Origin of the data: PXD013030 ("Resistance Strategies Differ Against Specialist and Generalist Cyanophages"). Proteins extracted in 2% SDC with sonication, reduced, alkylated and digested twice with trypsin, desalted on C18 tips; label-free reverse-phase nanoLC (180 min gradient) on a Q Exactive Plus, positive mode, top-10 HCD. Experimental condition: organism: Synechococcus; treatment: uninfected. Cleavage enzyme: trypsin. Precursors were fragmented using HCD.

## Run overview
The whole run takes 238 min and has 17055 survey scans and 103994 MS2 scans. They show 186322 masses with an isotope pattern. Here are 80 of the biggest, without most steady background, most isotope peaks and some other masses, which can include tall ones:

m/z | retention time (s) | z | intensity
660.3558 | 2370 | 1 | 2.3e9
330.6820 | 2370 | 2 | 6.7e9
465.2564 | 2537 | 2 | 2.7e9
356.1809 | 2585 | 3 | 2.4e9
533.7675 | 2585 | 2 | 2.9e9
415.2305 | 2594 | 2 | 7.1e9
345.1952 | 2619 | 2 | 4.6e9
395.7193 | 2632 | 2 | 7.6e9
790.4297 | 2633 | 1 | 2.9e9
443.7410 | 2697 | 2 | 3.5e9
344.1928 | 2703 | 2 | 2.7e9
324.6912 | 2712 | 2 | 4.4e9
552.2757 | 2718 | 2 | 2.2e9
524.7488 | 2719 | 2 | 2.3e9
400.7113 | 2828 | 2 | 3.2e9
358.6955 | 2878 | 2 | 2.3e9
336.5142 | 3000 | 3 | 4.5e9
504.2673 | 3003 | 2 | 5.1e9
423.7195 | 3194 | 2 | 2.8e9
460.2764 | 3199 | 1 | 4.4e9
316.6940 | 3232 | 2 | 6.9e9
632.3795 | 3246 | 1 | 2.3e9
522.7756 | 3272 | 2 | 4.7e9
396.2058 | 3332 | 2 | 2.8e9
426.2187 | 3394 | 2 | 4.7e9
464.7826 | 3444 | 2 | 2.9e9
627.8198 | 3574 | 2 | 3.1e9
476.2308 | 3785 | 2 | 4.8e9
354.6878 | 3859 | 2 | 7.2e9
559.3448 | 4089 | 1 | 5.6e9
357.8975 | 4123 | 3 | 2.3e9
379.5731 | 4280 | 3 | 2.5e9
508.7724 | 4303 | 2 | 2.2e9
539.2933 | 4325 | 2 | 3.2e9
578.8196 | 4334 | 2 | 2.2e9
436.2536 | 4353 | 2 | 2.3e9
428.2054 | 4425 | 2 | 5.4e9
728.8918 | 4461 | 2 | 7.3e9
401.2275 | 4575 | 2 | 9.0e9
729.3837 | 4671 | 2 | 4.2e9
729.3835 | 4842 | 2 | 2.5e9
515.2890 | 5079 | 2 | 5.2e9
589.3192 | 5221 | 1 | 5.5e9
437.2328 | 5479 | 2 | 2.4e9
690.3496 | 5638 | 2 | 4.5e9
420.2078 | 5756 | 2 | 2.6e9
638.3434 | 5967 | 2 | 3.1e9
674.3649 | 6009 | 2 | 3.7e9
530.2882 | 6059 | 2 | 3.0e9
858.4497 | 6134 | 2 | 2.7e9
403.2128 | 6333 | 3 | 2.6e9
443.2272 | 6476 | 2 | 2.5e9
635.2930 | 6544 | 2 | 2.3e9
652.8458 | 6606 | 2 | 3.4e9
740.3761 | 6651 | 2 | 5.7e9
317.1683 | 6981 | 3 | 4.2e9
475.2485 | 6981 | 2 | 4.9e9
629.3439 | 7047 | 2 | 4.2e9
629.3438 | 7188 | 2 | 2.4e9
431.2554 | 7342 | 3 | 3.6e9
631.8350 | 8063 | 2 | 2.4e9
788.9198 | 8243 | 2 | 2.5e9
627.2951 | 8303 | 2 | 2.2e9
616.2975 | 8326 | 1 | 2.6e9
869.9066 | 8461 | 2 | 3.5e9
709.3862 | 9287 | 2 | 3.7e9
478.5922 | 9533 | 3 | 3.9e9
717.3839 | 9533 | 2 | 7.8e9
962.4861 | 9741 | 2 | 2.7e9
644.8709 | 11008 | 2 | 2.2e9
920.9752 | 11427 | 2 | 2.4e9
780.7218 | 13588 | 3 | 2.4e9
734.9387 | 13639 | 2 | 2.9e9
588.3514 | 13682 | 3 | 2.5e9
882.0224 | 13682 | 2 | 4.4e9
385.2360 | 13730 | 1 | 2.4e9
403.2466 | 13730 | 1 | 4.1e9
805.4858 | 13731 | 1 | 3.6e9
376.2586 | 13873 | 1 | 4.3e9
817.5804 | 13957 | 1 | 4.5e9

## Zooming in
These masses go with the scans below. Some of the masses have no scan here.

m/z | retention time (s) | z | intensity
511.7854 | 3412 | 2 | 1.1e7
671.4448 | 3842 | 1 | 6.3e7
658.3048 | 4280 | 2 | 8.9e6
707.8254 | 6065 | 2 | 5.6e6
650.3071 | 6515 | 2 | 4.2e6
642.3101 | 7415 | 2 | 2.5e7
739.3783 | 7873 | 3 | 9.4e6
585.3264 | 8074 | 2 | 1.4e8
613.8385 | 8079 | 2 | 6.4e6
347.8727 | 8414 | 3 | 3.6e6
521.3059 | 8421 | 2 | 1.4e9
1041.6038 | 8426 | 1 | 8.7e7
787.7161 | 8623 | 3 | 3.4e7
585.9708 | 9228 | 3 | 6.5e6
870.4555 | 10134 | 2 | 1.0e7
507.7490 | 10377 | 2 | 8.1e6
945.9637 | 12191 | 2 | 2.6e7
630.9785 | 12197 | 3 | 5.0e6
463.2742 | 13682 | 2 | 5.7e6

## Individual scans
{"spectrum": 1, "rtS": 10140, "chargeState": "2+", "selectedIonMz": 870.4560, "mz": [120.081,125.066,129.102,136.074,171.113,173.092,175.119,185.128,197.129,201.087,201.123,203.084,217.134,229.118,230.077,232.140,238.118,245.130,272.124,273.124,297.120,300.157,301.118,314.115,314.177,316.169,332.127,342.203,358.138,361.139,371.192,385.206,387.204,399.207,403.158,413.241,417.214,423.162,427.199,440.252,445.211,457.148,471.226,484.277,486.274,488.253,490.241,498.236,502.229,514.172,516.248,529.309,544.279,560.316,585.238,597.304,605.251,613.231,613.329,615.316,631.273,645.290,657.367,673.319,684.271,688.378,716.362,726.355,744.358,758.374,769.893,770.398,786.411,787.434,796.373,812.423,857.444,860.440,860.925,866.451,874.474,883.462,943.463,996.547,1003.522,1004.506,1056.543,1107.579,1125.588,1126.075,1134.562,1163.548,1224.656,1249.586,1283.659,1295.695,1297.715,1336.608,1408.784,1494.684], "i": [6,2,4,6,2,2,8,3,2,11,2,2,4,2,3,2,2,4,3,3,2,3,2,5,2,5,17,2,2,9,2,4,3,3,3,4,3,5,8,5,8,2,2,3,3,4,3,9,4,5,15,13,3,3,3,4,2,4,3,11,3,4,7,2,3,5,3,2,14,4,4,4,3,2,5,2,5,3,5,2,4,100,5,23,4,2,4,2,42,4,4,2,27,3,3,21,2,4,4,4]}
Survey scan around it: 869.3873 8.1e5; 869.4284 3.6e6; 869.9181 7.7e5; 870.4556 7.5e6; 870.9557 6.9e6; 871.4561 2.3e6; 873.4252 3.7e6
Identified fragments: y1 = 175.119 | y5 = 529.309 | y6 = 657.367 | y7 = 786.411 | y8 = 883.462 | y9 = 996.547 | y10 = 1125.588 | y11 = 1224.656 | y12 = 1295.695 | y13 = 1408.784 | b2 = 201.087 | b3 = 332.127 | b4 = 445.211 | b5 = 516.248 | b6 = 615.316 | b7 = 744.358 | b8 = 857.444 | y10-H2O = 1107.579 | b3-H2O = 314.115 | b4-H2O = 427.199 | b5-H2O = 498.236 | b6-H2O = 597.304 | b7-H2O = 726.355 | a2 = 173.092 | a4 = 417.214 | a5 = 488.253 | a7 = 716.362 | AV internal = 171.113 | LA internal = 185.128 | SL internal = 201.123 | AM internal = 203.084 | VE internal = 229.118 | ML internal = 245.130 | AVE internal = 300.157 | AML internal = 316.169 | VEI internal = 342.203 | AMLA internal = 387.204 | LAVE internal = 413.241
Possible sequences: {"EAMLAVEIPEQPGSLR": "confident, 99%"}

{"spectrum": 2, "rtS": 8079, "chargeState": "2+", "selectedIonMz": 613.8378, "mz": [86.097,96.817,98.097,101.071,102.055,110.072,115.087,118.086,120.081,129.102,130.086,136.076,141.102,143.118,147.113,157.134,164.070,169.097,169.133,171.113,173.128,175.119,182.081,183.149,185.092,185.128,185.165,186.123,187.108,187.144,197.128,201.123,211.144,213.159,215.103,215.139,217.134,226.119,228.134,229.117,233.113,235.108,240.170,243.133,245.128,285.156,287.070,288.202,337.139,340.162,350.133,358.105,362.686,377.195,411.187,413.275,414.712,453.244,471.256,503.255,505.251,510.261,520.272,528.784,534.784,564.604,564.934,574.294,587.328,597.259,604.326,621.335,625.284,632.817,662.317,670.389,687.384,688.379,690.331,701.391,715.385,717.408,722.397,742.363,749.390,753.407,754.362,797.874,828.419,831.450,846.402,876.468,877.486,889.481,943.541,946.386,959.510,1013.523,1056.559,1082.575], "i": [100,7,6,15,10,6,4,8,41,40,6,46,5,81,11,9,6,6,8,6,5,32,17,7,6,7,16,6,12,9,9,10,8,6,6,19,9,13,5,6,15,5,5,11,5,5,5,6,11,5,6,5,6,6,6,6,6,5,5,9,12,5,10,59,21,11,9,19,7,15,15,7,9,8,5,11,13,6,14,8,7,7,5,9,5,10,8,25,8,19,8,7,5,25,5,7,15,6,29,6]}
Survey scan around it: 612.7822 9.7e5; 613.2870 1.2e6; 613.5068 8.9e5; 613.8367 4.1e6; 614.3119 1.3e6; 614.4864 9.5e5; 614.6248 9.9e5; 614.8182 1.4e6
Identified fragments: y1 = 175.119 | y3 = 377.195 | y4 = 505.251 | y5 = 604.326 | y6 = 717.408 | y7 = 831.450 | y8 = 959.510 | y9 = 1056.559 | y9 2+ = 528.784 | b1 = 171.113 | b4 = 510.261 | y9-NH3 2+ = 520.272 | a1 = 143.118 | a2 = 240.170 | PQN internal = 340.162 | PQNL internal = 453.244 | imm(L/I) = 86.097 | imm(Q) = 101.071
Possible sequences: {"[Carbamidomethyl]-LPQNLVQAMR": "fairly confident, 90%"}

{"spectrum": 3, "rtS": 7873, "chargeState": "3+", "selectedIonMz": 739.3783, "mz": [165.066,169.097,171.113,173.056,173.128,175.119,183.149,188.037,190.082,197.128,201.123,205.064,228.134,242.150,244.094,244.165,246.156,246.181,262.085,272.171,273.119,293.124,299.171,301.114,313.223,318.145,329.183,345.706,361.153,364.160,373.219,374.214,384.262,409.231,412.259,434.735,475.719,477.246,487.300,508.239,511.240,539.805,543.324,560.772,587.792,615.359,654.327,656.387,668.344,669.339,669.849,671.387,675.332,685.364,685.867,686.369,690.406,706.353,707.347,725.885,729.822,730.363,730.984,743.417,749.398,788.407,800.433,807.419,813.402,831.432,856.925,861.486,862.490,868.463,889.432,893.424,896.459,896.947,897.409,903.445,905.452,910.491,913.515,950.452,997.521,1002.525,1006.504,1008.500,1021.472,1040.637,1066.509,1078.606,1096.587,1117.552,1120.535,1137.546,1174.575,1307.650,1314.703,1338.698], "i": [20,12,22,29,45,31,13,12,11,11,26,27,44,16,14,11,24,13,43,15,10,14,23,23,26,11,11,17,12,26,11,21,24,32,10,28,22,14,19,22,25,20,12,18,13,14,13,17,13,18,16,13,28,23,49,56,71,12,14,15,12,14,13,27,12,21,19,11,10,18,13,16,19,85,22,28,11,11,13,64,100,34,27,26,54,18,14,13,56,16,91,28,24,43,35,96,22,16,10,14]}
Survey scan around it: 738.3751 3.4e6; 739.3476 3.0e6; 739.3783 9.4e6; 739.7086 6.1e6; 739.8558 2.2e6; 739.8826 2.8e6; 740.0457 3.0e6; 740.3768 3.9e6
Identified fragments: y1 = 175.119 | y3 = 409.231 | y6 = 690.406 | y6 2+ = 345.706 | y8 = 910.491 | y9 = 997.521 | y10 = 1096.587 | b3 = 242.150 | b7 = 707.347 | b10 2+ = 475.719 | b11 = 1021.472 | b11 2+ = 511.240 | b12 = 1120.535 | b12 2+ = 560.772
Possible sequences: {"AGIHNDVDAGAVVSGYPAIPHR": "confident, 99%"}

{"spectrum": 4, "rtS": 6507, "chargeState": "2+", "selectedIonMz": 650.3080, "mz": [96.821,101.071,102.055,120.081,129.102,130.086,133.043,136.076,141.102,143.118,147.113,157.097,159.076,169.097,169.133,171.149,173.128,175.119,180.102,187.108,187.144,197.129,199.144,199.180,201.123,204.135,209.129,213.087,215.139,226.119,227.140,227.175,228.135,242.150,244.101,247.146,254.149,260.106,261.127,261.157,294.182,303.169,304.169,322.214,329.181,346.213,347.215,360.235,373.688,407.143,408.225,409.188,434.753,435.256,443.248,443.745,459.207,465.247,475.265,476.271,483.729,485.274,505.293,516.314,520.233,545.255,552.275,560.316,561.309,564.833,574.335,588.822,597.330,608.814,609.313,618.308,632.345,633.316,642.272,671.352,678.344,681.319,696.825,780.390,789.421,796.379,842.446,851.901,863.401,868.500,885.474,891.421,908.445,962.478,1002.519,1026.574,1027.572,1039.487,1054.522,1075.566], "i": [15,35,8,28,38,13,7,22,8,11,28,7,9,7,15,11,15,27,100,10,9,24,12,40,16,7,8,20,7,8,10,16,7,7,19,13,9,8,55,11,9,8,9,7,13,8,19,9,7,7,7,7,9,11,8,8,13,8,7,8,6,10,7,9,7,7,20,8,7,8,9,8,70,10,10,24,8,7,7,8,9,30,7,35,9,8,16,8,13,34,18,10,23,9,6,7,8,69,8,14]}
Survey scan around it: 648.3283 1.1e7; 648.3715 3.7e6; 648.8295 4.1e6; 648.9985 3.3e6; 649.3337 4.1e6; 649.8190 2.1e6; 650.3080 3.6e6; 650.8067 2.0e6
Identified fragments: y1 = 147.113 | y2 = 294.182 | y3 = 408.225 | y4 = 465.247 | y5 = 552.275 | y6 = 681.319 | y7 = 780.390 | y8 = 908.445 | y9 = 1039.487 | b2 = 261.127 | b4 = 520.233 | y1-H2O = 129.102 | y1-NH3 = 130.086 | y8-NH3 = 891.421 | b2-CH4SO = 197.129 | precursor-CH4SO 2+ = 618.308 | M[Oxidation]MQ internal = 407.143 | imm(Q) = 101.071 | imm(E) = 102.055 | imm(F) = 120.081
Possible sequences: {"LM[Oxidation]MQVESGNFK": "confident, 99%"}
Probably mixed in: KAEPVLGM[Oxidation]PDLD [z=2] - b3 = 329.181 | y4 = 459.207 | b8 = 842.446 | b10 = 1054.522

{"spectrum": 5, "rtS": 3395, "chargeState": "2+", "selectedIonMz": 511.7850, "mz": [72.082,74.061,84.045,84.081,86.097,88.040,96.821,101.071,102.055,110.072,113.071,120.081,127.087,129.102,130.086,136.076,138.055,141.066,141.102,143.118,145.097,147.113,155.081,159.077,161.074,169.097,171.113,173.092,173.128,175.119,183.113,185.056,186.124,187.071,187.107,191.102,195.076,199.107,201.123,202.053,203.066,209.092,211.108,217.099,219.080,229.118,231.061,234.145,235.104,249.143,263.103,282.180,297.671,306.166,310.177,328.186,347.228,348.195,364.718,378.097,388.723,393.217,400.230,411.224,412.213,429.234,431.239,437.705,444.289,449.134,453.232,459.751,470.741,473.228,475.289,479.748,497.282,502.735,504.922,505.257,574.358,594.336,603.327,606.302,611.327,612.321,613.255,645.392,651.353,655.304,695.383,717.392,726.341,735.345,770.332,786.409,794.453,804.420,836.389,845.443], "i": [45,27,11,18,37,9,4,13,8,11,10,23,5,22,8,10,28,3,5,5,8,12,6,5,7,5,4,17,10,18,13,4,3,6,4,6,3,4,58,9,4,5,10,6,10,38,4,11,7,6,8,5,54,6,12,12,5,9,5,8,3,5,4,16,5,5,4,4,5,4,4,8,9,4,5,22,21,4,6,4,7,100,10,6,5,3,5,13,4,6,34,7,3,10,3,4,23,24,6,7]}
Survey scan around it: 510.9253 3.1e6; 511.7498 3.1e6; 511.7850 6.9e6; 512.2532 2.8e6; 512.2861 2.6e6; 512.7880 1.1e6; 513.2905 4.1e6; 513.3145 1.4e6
Identified fragments: y1 = 175.119 | y3 = 400.230 | y4 = 497.282 | y4 2+ = 249.143 | y5 = 594.336 | y5 2+ = 297.671 | y6 = 695.383 | y6 2+ = 348.195 | y7 = 794.453 | b2 = 229.118 | b3 = 328.186 | b4 = 429.234 | y7-H2O 2+ = 388.723 | b2-H2O = 211.108 | b3-H2O = 310.177 | b4-H2O = 411.224 | a1 = 102.055 | a2 = 201.123 | TP-CO internal = 171.113 | TP internal = 199.107 | imm(V) = 72.082 | imm(T) = 74.061 | imm(E-H2O) = 84.045 | imm(Q) = 101.071
Possible sequences: {"EVVTPPPQR": "confident, 99%"}

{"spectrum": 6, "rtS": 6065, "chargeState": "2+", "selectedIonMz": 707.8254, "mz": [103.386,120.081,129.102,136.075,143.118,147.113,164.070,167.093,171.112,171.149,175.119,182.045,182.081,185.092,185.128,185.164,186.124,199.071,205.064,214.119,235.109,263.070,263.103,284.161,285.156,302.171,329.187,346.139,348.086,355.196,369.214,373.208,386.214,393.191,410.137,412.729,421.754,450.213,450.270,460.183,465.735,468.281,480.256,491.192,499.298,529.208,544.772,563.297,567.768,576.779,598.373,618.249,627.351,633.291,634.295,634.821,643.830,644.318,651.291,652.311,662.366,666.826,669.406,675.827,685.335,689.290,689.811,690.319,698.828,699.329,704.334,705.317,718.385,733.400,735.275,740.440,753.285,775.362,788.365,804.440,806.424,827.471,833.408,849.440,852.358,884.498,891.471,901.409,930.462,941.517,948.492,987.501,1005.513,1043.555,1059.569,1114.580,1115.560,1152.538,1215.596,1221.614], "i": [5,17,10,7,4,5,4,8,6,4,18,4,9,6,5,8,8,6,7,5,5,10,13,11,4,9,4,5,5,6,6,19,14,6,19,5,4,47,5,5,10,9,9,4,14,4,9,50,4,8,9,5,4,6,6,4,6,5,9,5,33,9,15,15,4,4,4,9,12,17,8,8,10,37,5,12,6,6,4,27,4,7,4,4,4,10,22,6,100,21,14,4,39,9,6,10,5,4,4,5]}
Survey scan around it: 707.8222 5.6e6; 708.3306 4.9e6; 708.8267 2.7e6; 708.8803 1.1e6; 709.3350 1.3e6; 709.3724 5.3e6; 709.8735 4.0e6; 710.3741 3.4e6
Identified fragments: y1 = 175.119 | y3 = 393.191 | y4 = 450.213 | y5 = 563.297 | y6 = 662.366 | y7 = 733.400 | y8 = 804.440 | y9 = 891.471 | y10 = 948.492 | y11 = 1005.513 | y12 2+ = 576.779 | y13 2+ = 634.295 | b2 = 263.103 | b3 = 410.137 | b8 = 753.285 | b9 = 852.358 | y4-CH4SO = 386.214 | y5-CH4SO = 499.298 | y7-CH4SO = 669.406 | y8-CH4SO = 740.440 | y9-CH4SO = 827.471 | y10-CH4SO = 884.498 | y11-CH4SO = 941.517 | y11-H2O = 987.501 | y12-H2O 2+ = 567.768 | b3-CH4SO = 346.139 | b5-CH4SO = 460.183 | b7-CH4SO = 618.249 | b8-CH4SO = 689.290 | b8-H2O = 735.275 | a2 = 235.109 | precursor-CH4SO 2+ = 675.827 | imm(F) = 120.081
Possible sequences: {"FDM[Oxidation]GGSAAVLGAM[Oxidation]R": "confident, 99%"}

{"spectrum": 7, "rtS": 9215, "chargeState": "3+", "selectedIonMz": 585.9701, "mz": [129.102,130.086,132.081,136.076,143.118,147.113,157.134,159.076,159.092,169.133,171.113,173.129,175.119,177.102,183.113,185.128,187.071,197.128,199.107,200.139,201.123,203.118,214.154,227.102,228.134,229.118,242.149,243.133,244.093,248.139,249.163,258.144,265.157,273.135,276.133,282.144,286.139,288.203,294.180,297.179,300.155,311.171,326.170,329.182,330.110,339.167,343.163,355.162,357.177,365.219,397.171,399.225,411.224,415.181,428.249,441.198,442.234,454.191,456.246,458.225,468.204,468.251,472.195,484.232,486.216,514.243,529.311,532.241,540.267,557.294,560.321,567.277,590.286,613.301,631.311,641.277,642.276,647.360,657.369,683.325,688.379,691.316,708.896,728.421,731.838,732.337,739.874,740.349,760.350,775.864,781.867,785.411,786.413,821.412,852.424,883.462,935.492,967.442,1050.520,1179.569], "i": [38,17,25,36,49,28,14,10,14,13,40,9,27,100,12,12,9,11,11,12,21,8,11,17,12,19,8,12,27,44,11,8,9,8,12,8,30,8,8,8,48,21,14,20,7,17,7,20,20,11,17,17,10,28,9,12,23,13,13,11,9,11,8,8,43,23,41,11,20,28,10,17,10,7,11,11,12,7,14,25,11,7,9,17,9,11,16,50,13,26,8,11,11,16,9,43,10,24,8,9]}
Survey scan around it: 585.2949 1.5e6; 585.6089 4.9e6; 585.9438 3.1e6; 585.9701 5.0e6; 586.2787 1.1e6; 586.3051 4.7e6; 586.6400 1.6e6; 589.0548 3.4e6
Relative to scan 1, this peptide measures about 15.99 Da heavier. Recurring here: that scan's y1, y5, y6, y7 and y8. Moved by the same mass: scan 1's b5 to 532.241, b6 to 631.311, b7 to 760.350.
Identified fragments: y1 = 175.119 | y2 = 288.203 | y5 = 529.311 | y5 2+ = 265.157 | y6 = 657.369 | y6 2+ = 329.182 | y7 = 786.413 | y8 = 883.462 | y8 2+ = 442.234 | b5 = 532.241 | b6 = 631.311 | b7 = 760.350 | b3-H2O = 330.110 | b6-H2O = 613.301
Possible sequences: {"EAM[Oxidation]LAVEIPEQPGSLR": "confident, 99%"}

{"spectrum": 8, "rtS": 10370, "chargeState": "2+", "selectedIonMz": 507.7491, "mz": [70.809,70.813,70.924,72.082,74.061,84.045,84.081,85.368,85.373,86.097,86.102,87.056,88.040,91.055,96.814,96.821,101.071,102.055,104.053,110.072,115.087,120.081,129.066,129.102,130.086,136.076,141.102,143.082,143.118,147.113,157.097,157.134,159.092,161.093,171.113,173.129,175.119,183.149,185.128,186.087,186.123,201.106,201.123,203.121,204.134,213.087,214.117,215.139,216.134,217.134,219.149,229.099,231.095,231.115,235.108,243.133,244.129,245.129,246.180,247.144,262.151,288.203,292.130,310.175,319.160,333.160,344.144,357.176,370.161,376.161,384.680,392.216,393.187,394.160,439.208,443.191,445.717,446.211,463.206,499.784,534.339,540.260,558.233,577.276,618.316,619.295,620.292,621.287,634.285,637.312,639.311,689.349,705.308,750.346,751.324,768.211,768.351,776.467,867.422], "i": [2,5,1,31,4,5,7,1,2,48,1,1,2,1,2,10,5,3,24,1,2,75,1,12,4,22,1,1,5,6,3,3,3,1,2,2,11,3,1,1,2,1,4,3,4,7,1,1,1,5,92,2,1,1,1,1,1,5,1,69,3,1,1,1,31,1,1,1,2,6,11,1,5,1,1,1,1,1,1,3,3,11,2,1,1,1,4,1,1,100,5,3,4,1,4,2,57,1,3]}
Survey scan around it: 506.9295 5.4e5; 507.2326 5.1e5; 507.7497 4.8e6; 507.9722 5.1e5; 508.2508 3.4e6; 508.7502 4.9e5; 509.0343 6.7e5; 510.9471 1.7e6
Identified fragments: y1 = 175.119 | y2 = 262.151 | y3 = 393.187 | y4 = 540.260 | y5 = 637.312 | y5 2+ = 319.160 | y6 = 768.351 | y6 2+ = 384.680 | y7 = 867.422 | b2 = 247.144 | y3-NH3 = 376.161 | y5-H2O = 619.295 | y6-H2O = 750.346 | y6-NH3 = 751.324 | a2 = 219.149 | MP-CO internal = 201.106 | VM-CO internal = 203.121 | PF-CO internal = 217.134 | MP internal = 229.099 | VM internal = 231.115 | PF internal = 245.129 | imm(V) = 72.082 | imm(M) = 104.053 | imm(F) = 120.081
Possible sequences: {"FVMPFMSR": "confident, 99%"}

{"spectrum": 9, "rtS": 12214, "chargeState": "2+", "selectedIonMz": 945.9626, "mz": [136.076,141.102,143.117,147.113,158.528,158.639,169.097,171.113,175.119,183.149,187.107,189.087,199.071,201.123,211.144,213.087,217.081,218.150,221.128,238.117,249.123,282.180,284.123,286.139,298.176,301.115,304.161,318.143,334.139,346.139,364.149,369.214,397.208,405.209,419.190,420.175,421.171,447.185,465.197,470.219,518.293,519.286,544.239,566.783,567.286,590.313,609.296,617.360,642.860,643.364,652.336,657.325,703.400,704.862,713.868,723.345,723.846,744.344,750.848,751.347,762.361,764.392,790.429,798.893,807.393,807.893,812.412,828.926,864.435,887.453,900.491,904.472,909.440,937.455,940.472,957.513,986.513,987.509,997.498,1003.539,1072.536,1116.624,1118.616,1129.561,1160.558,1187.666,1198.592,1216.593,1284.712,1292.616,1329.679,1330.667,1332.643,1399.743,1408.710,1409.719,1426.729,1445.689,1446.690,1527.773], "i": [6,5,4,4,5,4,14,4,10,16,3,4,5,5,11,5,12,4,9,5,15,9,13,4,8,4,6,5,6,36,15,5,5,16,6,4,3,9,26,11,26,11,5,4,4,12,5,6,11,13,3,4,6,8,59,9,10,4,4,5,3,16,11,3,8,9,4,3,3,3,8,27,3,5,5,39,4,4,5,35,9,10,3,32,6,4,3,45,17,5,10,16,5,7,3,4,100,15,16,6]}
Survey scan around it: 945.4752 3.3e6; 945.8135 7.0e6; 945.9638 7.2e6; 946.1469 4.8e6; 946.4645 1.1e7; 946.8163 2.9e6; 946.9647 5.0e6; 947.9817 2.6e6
Identified fragments: y1 = 175.119 | y2 = 304.161 | y3 = 405.209 | y4 = 518.293 | y5 = 617.360 | y7 = 900.491 | y8 = 957.513 | y9 = 1072.536 | y10 = 1129.561 | y11 = 1216.593 | y12 = 1329.679 | y13 = 1426.729 | y13 2+ = 713.868 | y14 = 1527.773 | y14 2+ = 764.392 | b2 = 217.081 | b3 = 364.149 | b4 = 465.197 | b7 = 762.361 | y11-H2O = 1198.592 | y13-H2O = 1408.710 | y13-H2O 2+ = 704.862 | y15-H2O 2+ = 828.926 | b2-H2O = 199.071 | b3-H2O = 346.139 | b4-H2O = 447.185 | b5-H2O = 544.239 | b6-H2O = 657.325 | a2 = 189.087 | precursor-NH3 2+ = 937.455 | PL-CO internal = 183.149 | LS internal = 201.123 | PL internal = 211.144 | TF-CO internal = 221.128 | TF internal = 249.123 | PLS internal = 298.176 | y13-H2O isotope = 1409.719
Possible sequences: {"DTFTPLSGDGPWVLTER": "confident, 99%"}

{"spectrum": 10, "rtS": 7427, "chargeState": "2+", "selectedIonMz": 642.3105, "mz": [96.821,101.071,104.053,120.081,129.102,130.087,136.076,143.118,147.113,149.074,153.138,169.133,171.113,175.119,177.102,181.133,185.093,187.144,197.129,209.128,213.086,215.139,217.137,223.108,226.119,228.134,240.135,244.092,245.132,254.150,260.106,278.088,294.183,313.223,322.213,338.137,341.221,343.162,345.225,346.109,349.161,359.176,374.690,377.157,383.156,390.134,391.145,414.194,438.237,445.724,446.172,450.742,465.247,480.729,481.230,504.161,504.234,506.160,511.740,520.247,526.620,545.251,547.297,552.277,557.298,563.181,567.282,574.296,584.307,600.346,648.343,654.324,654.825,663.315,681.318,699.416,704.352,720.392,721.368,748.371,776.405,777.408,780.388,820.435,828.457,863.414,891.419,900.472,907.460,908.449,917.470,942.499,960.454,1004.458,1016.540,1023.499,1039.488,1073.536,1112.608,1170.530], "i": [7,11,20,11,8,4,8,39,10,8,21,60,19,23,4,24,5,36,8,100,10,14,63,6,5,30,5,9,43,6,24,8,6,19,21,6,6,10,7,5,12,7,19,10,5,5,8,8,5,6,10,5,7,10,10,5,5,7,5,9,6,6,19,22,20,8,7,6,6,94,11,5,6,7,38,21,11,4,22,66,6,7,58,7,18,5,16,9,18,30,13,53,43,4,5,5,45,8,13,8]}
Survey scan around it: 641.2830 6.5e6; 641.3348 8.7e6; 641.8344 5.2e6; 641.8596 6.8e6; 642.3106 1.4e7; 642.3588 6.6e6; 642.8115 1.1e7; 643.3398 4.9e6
Compared with scan 4, this peptide measures about 15.99 Da lighter. Recurring here: scan 4's y1, y2, y4, y5, y6, y7, y8 and y9. Moved by the same mass: that scan's b2 to 245.132, b4 to 504.234.
Identified fragments: y1 = 147.113 | y2 = 294.183 | y4 = 465.247 | y5 = 552.277 | y6 = 681.318 | y7 = 780.388 | y8 = 908.449 | y9 = 1039.488 | y9 2+ = 520.247 | y10 = 1170.530 | b2 = 245.132 | b4 = 504.234 | y1-H2O = 129.102 | y1-NH3 = 130.087 | y6-H2O = 663.315 | y8-NH3 = 891.419 | y8-H2O 2+ = 445.724 | y9-NH3 2+ = 511.740 | a2 = 217.137 | MQV internal = 359.176 | MMQ internal = 391.145 | imm(Q) = 101.071 | imm(M) = 104.053 | imm(F) = 120.081
Possible sequences: {"LMMQVESGNFK": "confident, 99%"}

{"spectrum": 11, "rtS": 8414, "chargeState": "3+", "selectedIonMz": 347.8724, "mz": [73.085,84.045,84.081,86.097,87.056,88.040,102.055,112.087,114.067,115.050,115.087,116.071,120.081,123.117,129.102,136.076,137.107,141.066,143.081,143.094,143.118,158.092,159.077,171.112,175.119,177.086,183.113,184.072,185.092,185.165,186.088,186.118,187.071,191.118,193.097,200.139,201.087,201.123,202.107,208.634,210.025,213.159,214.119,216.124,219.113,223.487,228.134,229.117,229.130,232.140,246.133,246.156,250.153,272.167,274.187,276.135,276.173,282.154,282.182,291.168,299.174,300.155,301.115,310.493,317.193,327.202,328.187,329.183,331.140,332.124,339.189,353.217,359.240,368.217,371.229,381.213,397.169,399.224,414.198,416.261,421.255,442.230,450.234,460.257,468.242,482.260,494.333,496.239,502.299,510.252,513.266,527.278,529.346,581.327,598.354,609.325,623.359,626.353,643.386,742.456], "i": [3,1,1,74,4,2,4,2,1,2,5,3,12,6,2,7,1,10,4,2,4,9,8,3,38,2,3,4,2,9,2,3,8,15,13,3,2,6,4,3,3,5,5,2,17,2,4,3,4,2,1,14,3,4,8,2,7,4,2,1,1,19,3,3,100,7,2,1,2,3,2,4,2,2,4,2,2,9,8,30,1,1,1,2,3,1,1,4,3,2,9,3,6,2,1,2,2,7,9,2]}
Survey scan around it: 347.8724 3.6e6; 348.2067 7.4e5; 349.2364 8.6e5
Identified fragments: y1 = 175.119 | y2 = 246.156 | y3 = 317.193 | y4 = 416.261 | y4 2+ = 208.634 | y5 = 529.346 | y6 = 643.386 | y7 = 742.456 | b2 = 187.071 | b3 = 300.155 | b4 = 399.224 | b5 = 513.266 | b6 = 626.353 | y1-NH3 = 158.092 | y2-NH3 = 229.130 | b4-H2O = 381.213 | b5-NH3 = 496.239 | b6-NH3 = 609.325 | a2 = 159.077 | a4 = 371.229 | a6 = 598.354 | AA-CO internal = 115.087 | AA internal = 143.081 | VA-CO internal = 143.118 | VA internal = 171.112 | LV-CO internal = 185.165 | NL-CO internal = 200.139 | DL-CO internal = 201.123 | LV internal = 213.159 | VN internal = 214.119 | NL internal = 228.134 | DL internal = 229.117 | LVN internal = 327.202 | DLV internal = 328.187 | DLVN internal = 442.230 | imm(L/I) = 86.097 | imm(N) = 87.056 | imm(D) = 88.040 | imm(R-NH3) = 112.087
Possible sequences: {"ADLVNLVAAR": "confident, 99%"}

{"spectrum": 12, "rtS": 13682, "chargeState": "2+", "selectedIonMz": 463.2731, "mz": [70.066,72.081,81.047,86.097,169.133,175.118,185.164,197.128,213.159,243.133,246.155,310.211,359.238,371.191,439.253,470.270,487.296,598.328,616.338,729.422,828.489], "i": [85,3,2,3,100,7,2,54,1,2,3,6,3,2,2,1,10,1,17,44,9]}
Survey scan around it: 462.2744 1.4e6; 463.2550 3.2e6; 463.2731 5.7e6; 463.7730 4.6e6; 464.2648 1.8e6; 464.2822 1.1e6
Identified fragments: y1 = 175.118 | y2 = 246.155 | y3 = 359.238 | y4 = 487.296 | y5 = 616.338 | y6 = 729.422 | y7 = 828.489 | b2 = 197.128 | b3 = 310.211 | b4 = 439.253 | y4-NH3 = 470.270 | y5-H2O = 598.328 | a2 = 169.133 | VL-CO internal = 185.164 | VL internal = 213.159 | LE internal = 243.133 | LEQ internal = 371.191 | imm(P) = 70.066 | imm(V) = 72.081 | imm(L/I) = 86.097
Possible sequences: {"PVLEQIAR": "fairly confident, 90%"}

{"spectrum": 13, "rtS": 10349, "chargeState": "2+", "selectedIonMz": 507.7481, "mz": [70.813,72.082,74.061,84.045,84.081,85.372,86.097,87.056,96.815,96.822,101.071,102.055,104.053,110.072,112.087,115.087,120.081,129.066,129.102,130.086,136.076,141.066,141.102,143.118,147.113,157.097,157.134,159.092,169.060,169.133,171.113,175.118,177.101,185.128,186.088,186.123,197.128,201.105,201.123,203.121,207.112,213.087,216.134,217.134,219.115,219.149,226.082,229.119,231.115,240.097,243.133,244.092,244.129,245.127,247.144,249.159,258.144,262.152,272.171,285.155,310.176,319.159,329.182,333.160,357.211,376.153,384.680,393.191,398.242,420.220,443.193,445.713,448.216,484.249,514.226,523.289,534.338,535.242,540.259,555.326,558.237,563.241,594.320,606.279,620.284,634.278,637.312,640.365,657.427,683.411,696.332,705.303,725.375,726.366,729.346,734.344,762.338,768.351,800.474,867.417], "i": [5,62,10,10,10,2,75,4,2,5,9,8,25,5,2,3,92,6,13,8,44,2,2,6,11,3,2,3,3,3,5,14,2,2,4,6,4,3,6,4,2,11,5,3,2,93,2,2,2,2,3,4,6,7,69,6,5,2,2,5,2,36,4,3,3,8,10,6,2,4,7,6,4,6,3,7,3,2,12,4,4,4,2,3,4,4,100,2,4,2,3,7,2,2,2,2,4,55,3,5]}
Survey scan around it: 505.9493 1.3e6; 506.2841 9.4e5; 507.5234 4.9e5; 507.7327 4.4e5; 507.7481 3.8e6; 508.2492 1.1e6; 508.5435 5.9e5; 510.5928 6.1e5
Same precursor as scan 8 and at about the same time. Shared peaks include that scan's y2, y3, y4, y5, y5 2+, y6, y6 2+ and y7.
Identified fragments: y1 = 175.118 | y2 = 262.152 | y3 = 393.191 | y4 = 540.259 | y5 = 637.312 | y5 2+ = 319.159 | y6 = 768.351 | y6 2+ = 384.680 | y7 = 867.417 | b2 = 247.144 | y2-NH3 = 245.127 | y5-NH3 = 620.284 | a2 = 219.149 | VM-CO internal = 203.121 | VM internal = 231.115 | imm(V) = 72.082 | imm(M) = 104.053 | imm(R-NH3) = 112.087 | imm(F) = 120.081
Possible sequences: {"FVMPFMSR": "confident, 99%"}

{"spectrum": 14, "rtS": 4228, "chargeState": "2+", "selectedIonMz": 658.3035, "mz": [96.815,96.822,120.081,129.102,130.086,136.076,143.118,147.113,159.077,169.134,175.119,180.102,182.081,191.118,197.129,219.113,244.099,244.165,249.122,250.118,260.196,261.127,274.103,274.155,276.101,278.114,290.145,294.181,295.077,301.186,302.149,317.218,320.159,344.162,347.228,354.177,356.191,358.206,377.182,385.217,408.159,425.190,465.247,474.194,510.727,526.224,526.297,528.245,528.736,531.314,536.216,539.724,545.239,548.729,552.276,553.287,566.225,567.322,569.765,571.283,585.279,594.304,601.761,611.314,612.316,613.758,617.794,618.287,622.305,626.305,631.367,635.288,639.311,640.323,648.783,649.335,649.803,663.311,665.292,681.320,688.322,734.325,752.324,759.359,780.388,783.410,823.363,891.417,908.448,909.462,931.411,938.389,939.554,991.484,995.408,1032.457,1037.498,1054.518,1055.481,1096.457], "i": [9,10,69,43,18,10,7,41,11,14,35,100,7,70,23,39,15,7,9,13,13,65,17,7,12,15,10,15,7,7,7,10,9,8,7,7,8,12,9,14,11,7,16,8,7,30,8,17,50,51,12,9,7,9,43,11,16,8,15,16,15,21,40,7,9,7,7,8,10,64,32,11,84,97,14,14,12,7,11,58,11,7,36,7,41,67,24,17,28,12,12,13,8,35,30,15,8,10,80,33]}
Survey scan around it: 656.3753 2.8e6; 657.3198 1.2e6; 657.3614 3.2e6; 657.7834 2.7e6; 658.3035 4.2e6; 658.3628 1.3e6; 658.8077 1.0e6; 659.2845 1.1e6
Compared with scan 4, the neutral mass is about 15.99 Da heavier. Shared peaks include that scan's b2, y1, y2, y4, y5, y6, y7 and y8. Shifted by that mass: scan 4's b4 to 536.216, y9 to 1055.481.
Identified fragments: y1 = 147.113 | y2 = 294.181 | y4 = 465.247 | y5 = 552.276 | y6 = 681.320 | y7 = 780.388 | y8 = 908.448 | y9 = 1055.481 | y9 2+ = 528.245 | y10 2+ = 601.761 | b2 = 261.127 | b3 = 408.159 | b4 = 536.216 | b5 = 635.288 | y1-H2O = 129.102 | y1-NH3 = 130.086 | y6-H2O = 663.311 | y8-NH3 = 891.417 | y9-CH4SO = 991.484 | y10-CH4SO 2+ = 569.765 | b2-CH4SO = 197.129 | b3-CH4SO = 344.162 | precursor-CH4SO 2+ = 626.305 | ESG internal = 274.103 | imm(F) = 120.081
Possible sequences: {"LM[Oxidation]M[Oxidation]QVESGNFK": "confident, 99%"}

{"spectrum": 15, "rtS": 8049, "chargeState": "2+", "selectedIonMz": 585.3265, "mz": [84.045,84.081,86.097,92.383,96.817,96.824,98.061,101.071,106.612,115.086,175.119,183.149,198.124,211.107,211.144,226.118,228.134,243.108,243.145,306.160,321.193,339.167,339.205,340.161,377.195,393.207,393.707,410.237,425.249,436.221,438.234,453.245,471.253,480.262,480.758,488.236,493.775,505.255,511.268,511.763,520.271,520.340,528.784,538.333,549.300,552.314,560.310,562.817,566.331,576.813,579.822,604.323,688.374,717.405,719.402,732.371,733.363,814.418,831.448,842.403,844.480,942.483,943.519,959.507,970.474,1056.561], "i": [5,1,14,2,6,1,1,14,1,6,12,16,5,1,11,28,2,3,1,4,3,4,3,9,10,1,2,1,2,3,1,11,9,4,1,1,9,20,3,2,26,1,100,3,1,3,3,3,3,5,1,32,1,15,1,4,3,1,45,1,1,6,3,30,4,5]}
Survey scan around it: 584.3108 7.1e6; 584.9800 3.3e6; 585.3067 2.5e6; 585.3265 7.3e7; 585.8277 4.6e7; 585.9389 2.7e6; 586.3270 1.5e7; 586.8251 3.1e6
Against scan 2, this peptide measures about 57.02 Da lighter. The peaks in common include scan 2's y3, y4, y5, y6, y7, y8, y9 and y9 2+. Shifted by that mass: that scan's b4 to 453.245.
Identified fragments: y1 = 175.119 | y2 = 306.160 | y3 = 377.195 | y4 = 505.255 | y5 = 604.323 | y6 = 717.405 | y7 = 831.448 | y8 = 959.507 | y8 2+ = 480.262 | y9 = 1056.561 | y9 2+ = 528.784 | b2 = 211.144 | b3 = 339.205 | b4 = 453.245 | b5 = 566.331 | y7-NH3 = 814.418 | y8-NH3 = 942.483 | y9-NH3 2+ = 520.271 | b3-H2O = 321.193 | b4-NH3 = 436.221 | b5-NH3 = 549.300 | a2 = 183.149 | a4 = 425.249 | a5 = 538.333 | precursor-NH3 2+ = 576.813 | PQ-CO internal = 198.124 | PQ internal = 226.118 | NL internal = 228.134 | QN internal = 243.108 | PQN internal = 340.161 | PQNLV internal = 552.314 | imm(Q-NH3) = 84.045 | imm(L/I) = 86.097 | imm(Q) = 101.071
Possible sequences: {"LPQNLVQAMR": "confident, 99%"}

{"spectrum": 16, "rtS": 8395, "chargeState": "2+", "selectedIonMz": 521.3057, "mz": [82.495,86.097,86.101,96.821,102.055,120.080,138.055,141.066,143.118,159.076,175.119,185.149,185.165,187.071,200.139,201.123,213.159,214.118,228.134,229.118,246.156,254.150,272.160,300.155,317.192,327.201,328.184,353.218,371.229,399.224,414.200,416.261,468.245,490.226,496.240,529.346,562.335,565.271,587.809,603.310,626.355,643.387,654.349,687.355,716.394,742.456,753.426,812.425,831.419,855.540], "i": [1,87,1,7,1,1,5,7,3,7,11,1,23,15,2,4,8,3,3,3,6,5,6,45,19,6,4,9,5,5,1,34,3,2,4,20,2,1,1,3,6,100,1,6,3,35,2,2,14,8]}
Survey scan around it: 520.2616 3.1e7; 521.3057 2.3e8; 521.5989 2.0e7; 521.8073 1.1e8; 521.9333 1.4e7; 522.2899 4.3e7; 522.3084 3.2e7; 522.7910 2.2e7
Same neutral mass as scan 11, at another charge and at about the same time. Recurring here: that scan's b6, y1, y2, y3, y4, y5, y6 and y7.
Identified fragments: y1 = 175.119 | y2 = 246.156 | y3 = 317.192 | y4 = 416.261 | y5 = 529.346 | y6 = 643.387 | y7 = 742.456 | y8 = 855.540 | b2 = 187.071 | b3 = 300.155 | b4 = 399.224 | b6 = 626.355 | b5-NH3 = 496.240 | a2 = 159.076 | a3 = 272.160 | a4 = 371.229 | LV-CO internal = 185.165 | NL-CO internal = 200.139 | DL-CO internal = 201.123 | LV internal = 213.159 | VN internal = 214.118 | NL internal = 228.134 | DL internal = 229.118 | LVN internal = 327.201 | DLV internal = 328.184 | imm(L/I) = 86.097
Possible sequences: {"ADLVNLVAAR": "confident, 99%"}

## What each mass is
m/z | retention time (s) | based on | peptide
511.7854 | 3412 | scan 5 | EVVTPPPQR
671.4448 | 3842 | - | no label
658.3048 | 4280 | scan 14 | LM[Oxidation]M[Oxidation]QVESGNFK
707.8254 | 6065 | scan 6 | FDM[Oxidation]GGSAAVLGAM[Oxidation]R
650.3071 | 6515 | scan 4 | LM[Oxidation]MQVESGNFK
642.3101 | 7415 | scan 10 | LMMQVESGNFK
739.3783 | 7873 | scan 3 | AGIHNDVDAGAVVSGYPAIPHR
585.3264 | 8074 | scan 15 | LPQNLVQAMR
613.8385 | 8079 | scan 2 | [Carbamidomethyl]-LPQNLVQAMR
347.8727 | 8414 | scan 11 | ADLVNLVAAR
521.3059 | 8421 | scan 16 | ADLVNLVAAR
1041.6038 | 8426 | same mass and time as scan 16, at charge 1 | ADLVNLVAAR
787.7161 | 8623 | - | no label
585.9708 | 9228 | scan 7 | EAM[Oxidation]LAVEIPEQPGSLR
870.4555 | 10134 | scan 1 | EAMLAVEIPEQPGSLR
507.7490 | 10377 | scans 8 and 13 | FVMPFMSR
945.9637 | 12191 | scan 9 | DTFTPLSGDGPWVLTER
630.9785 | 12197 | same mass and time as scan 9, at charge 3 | DTFTPLSGDGPWVLTER
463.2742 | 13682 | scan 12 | PVLEQIAR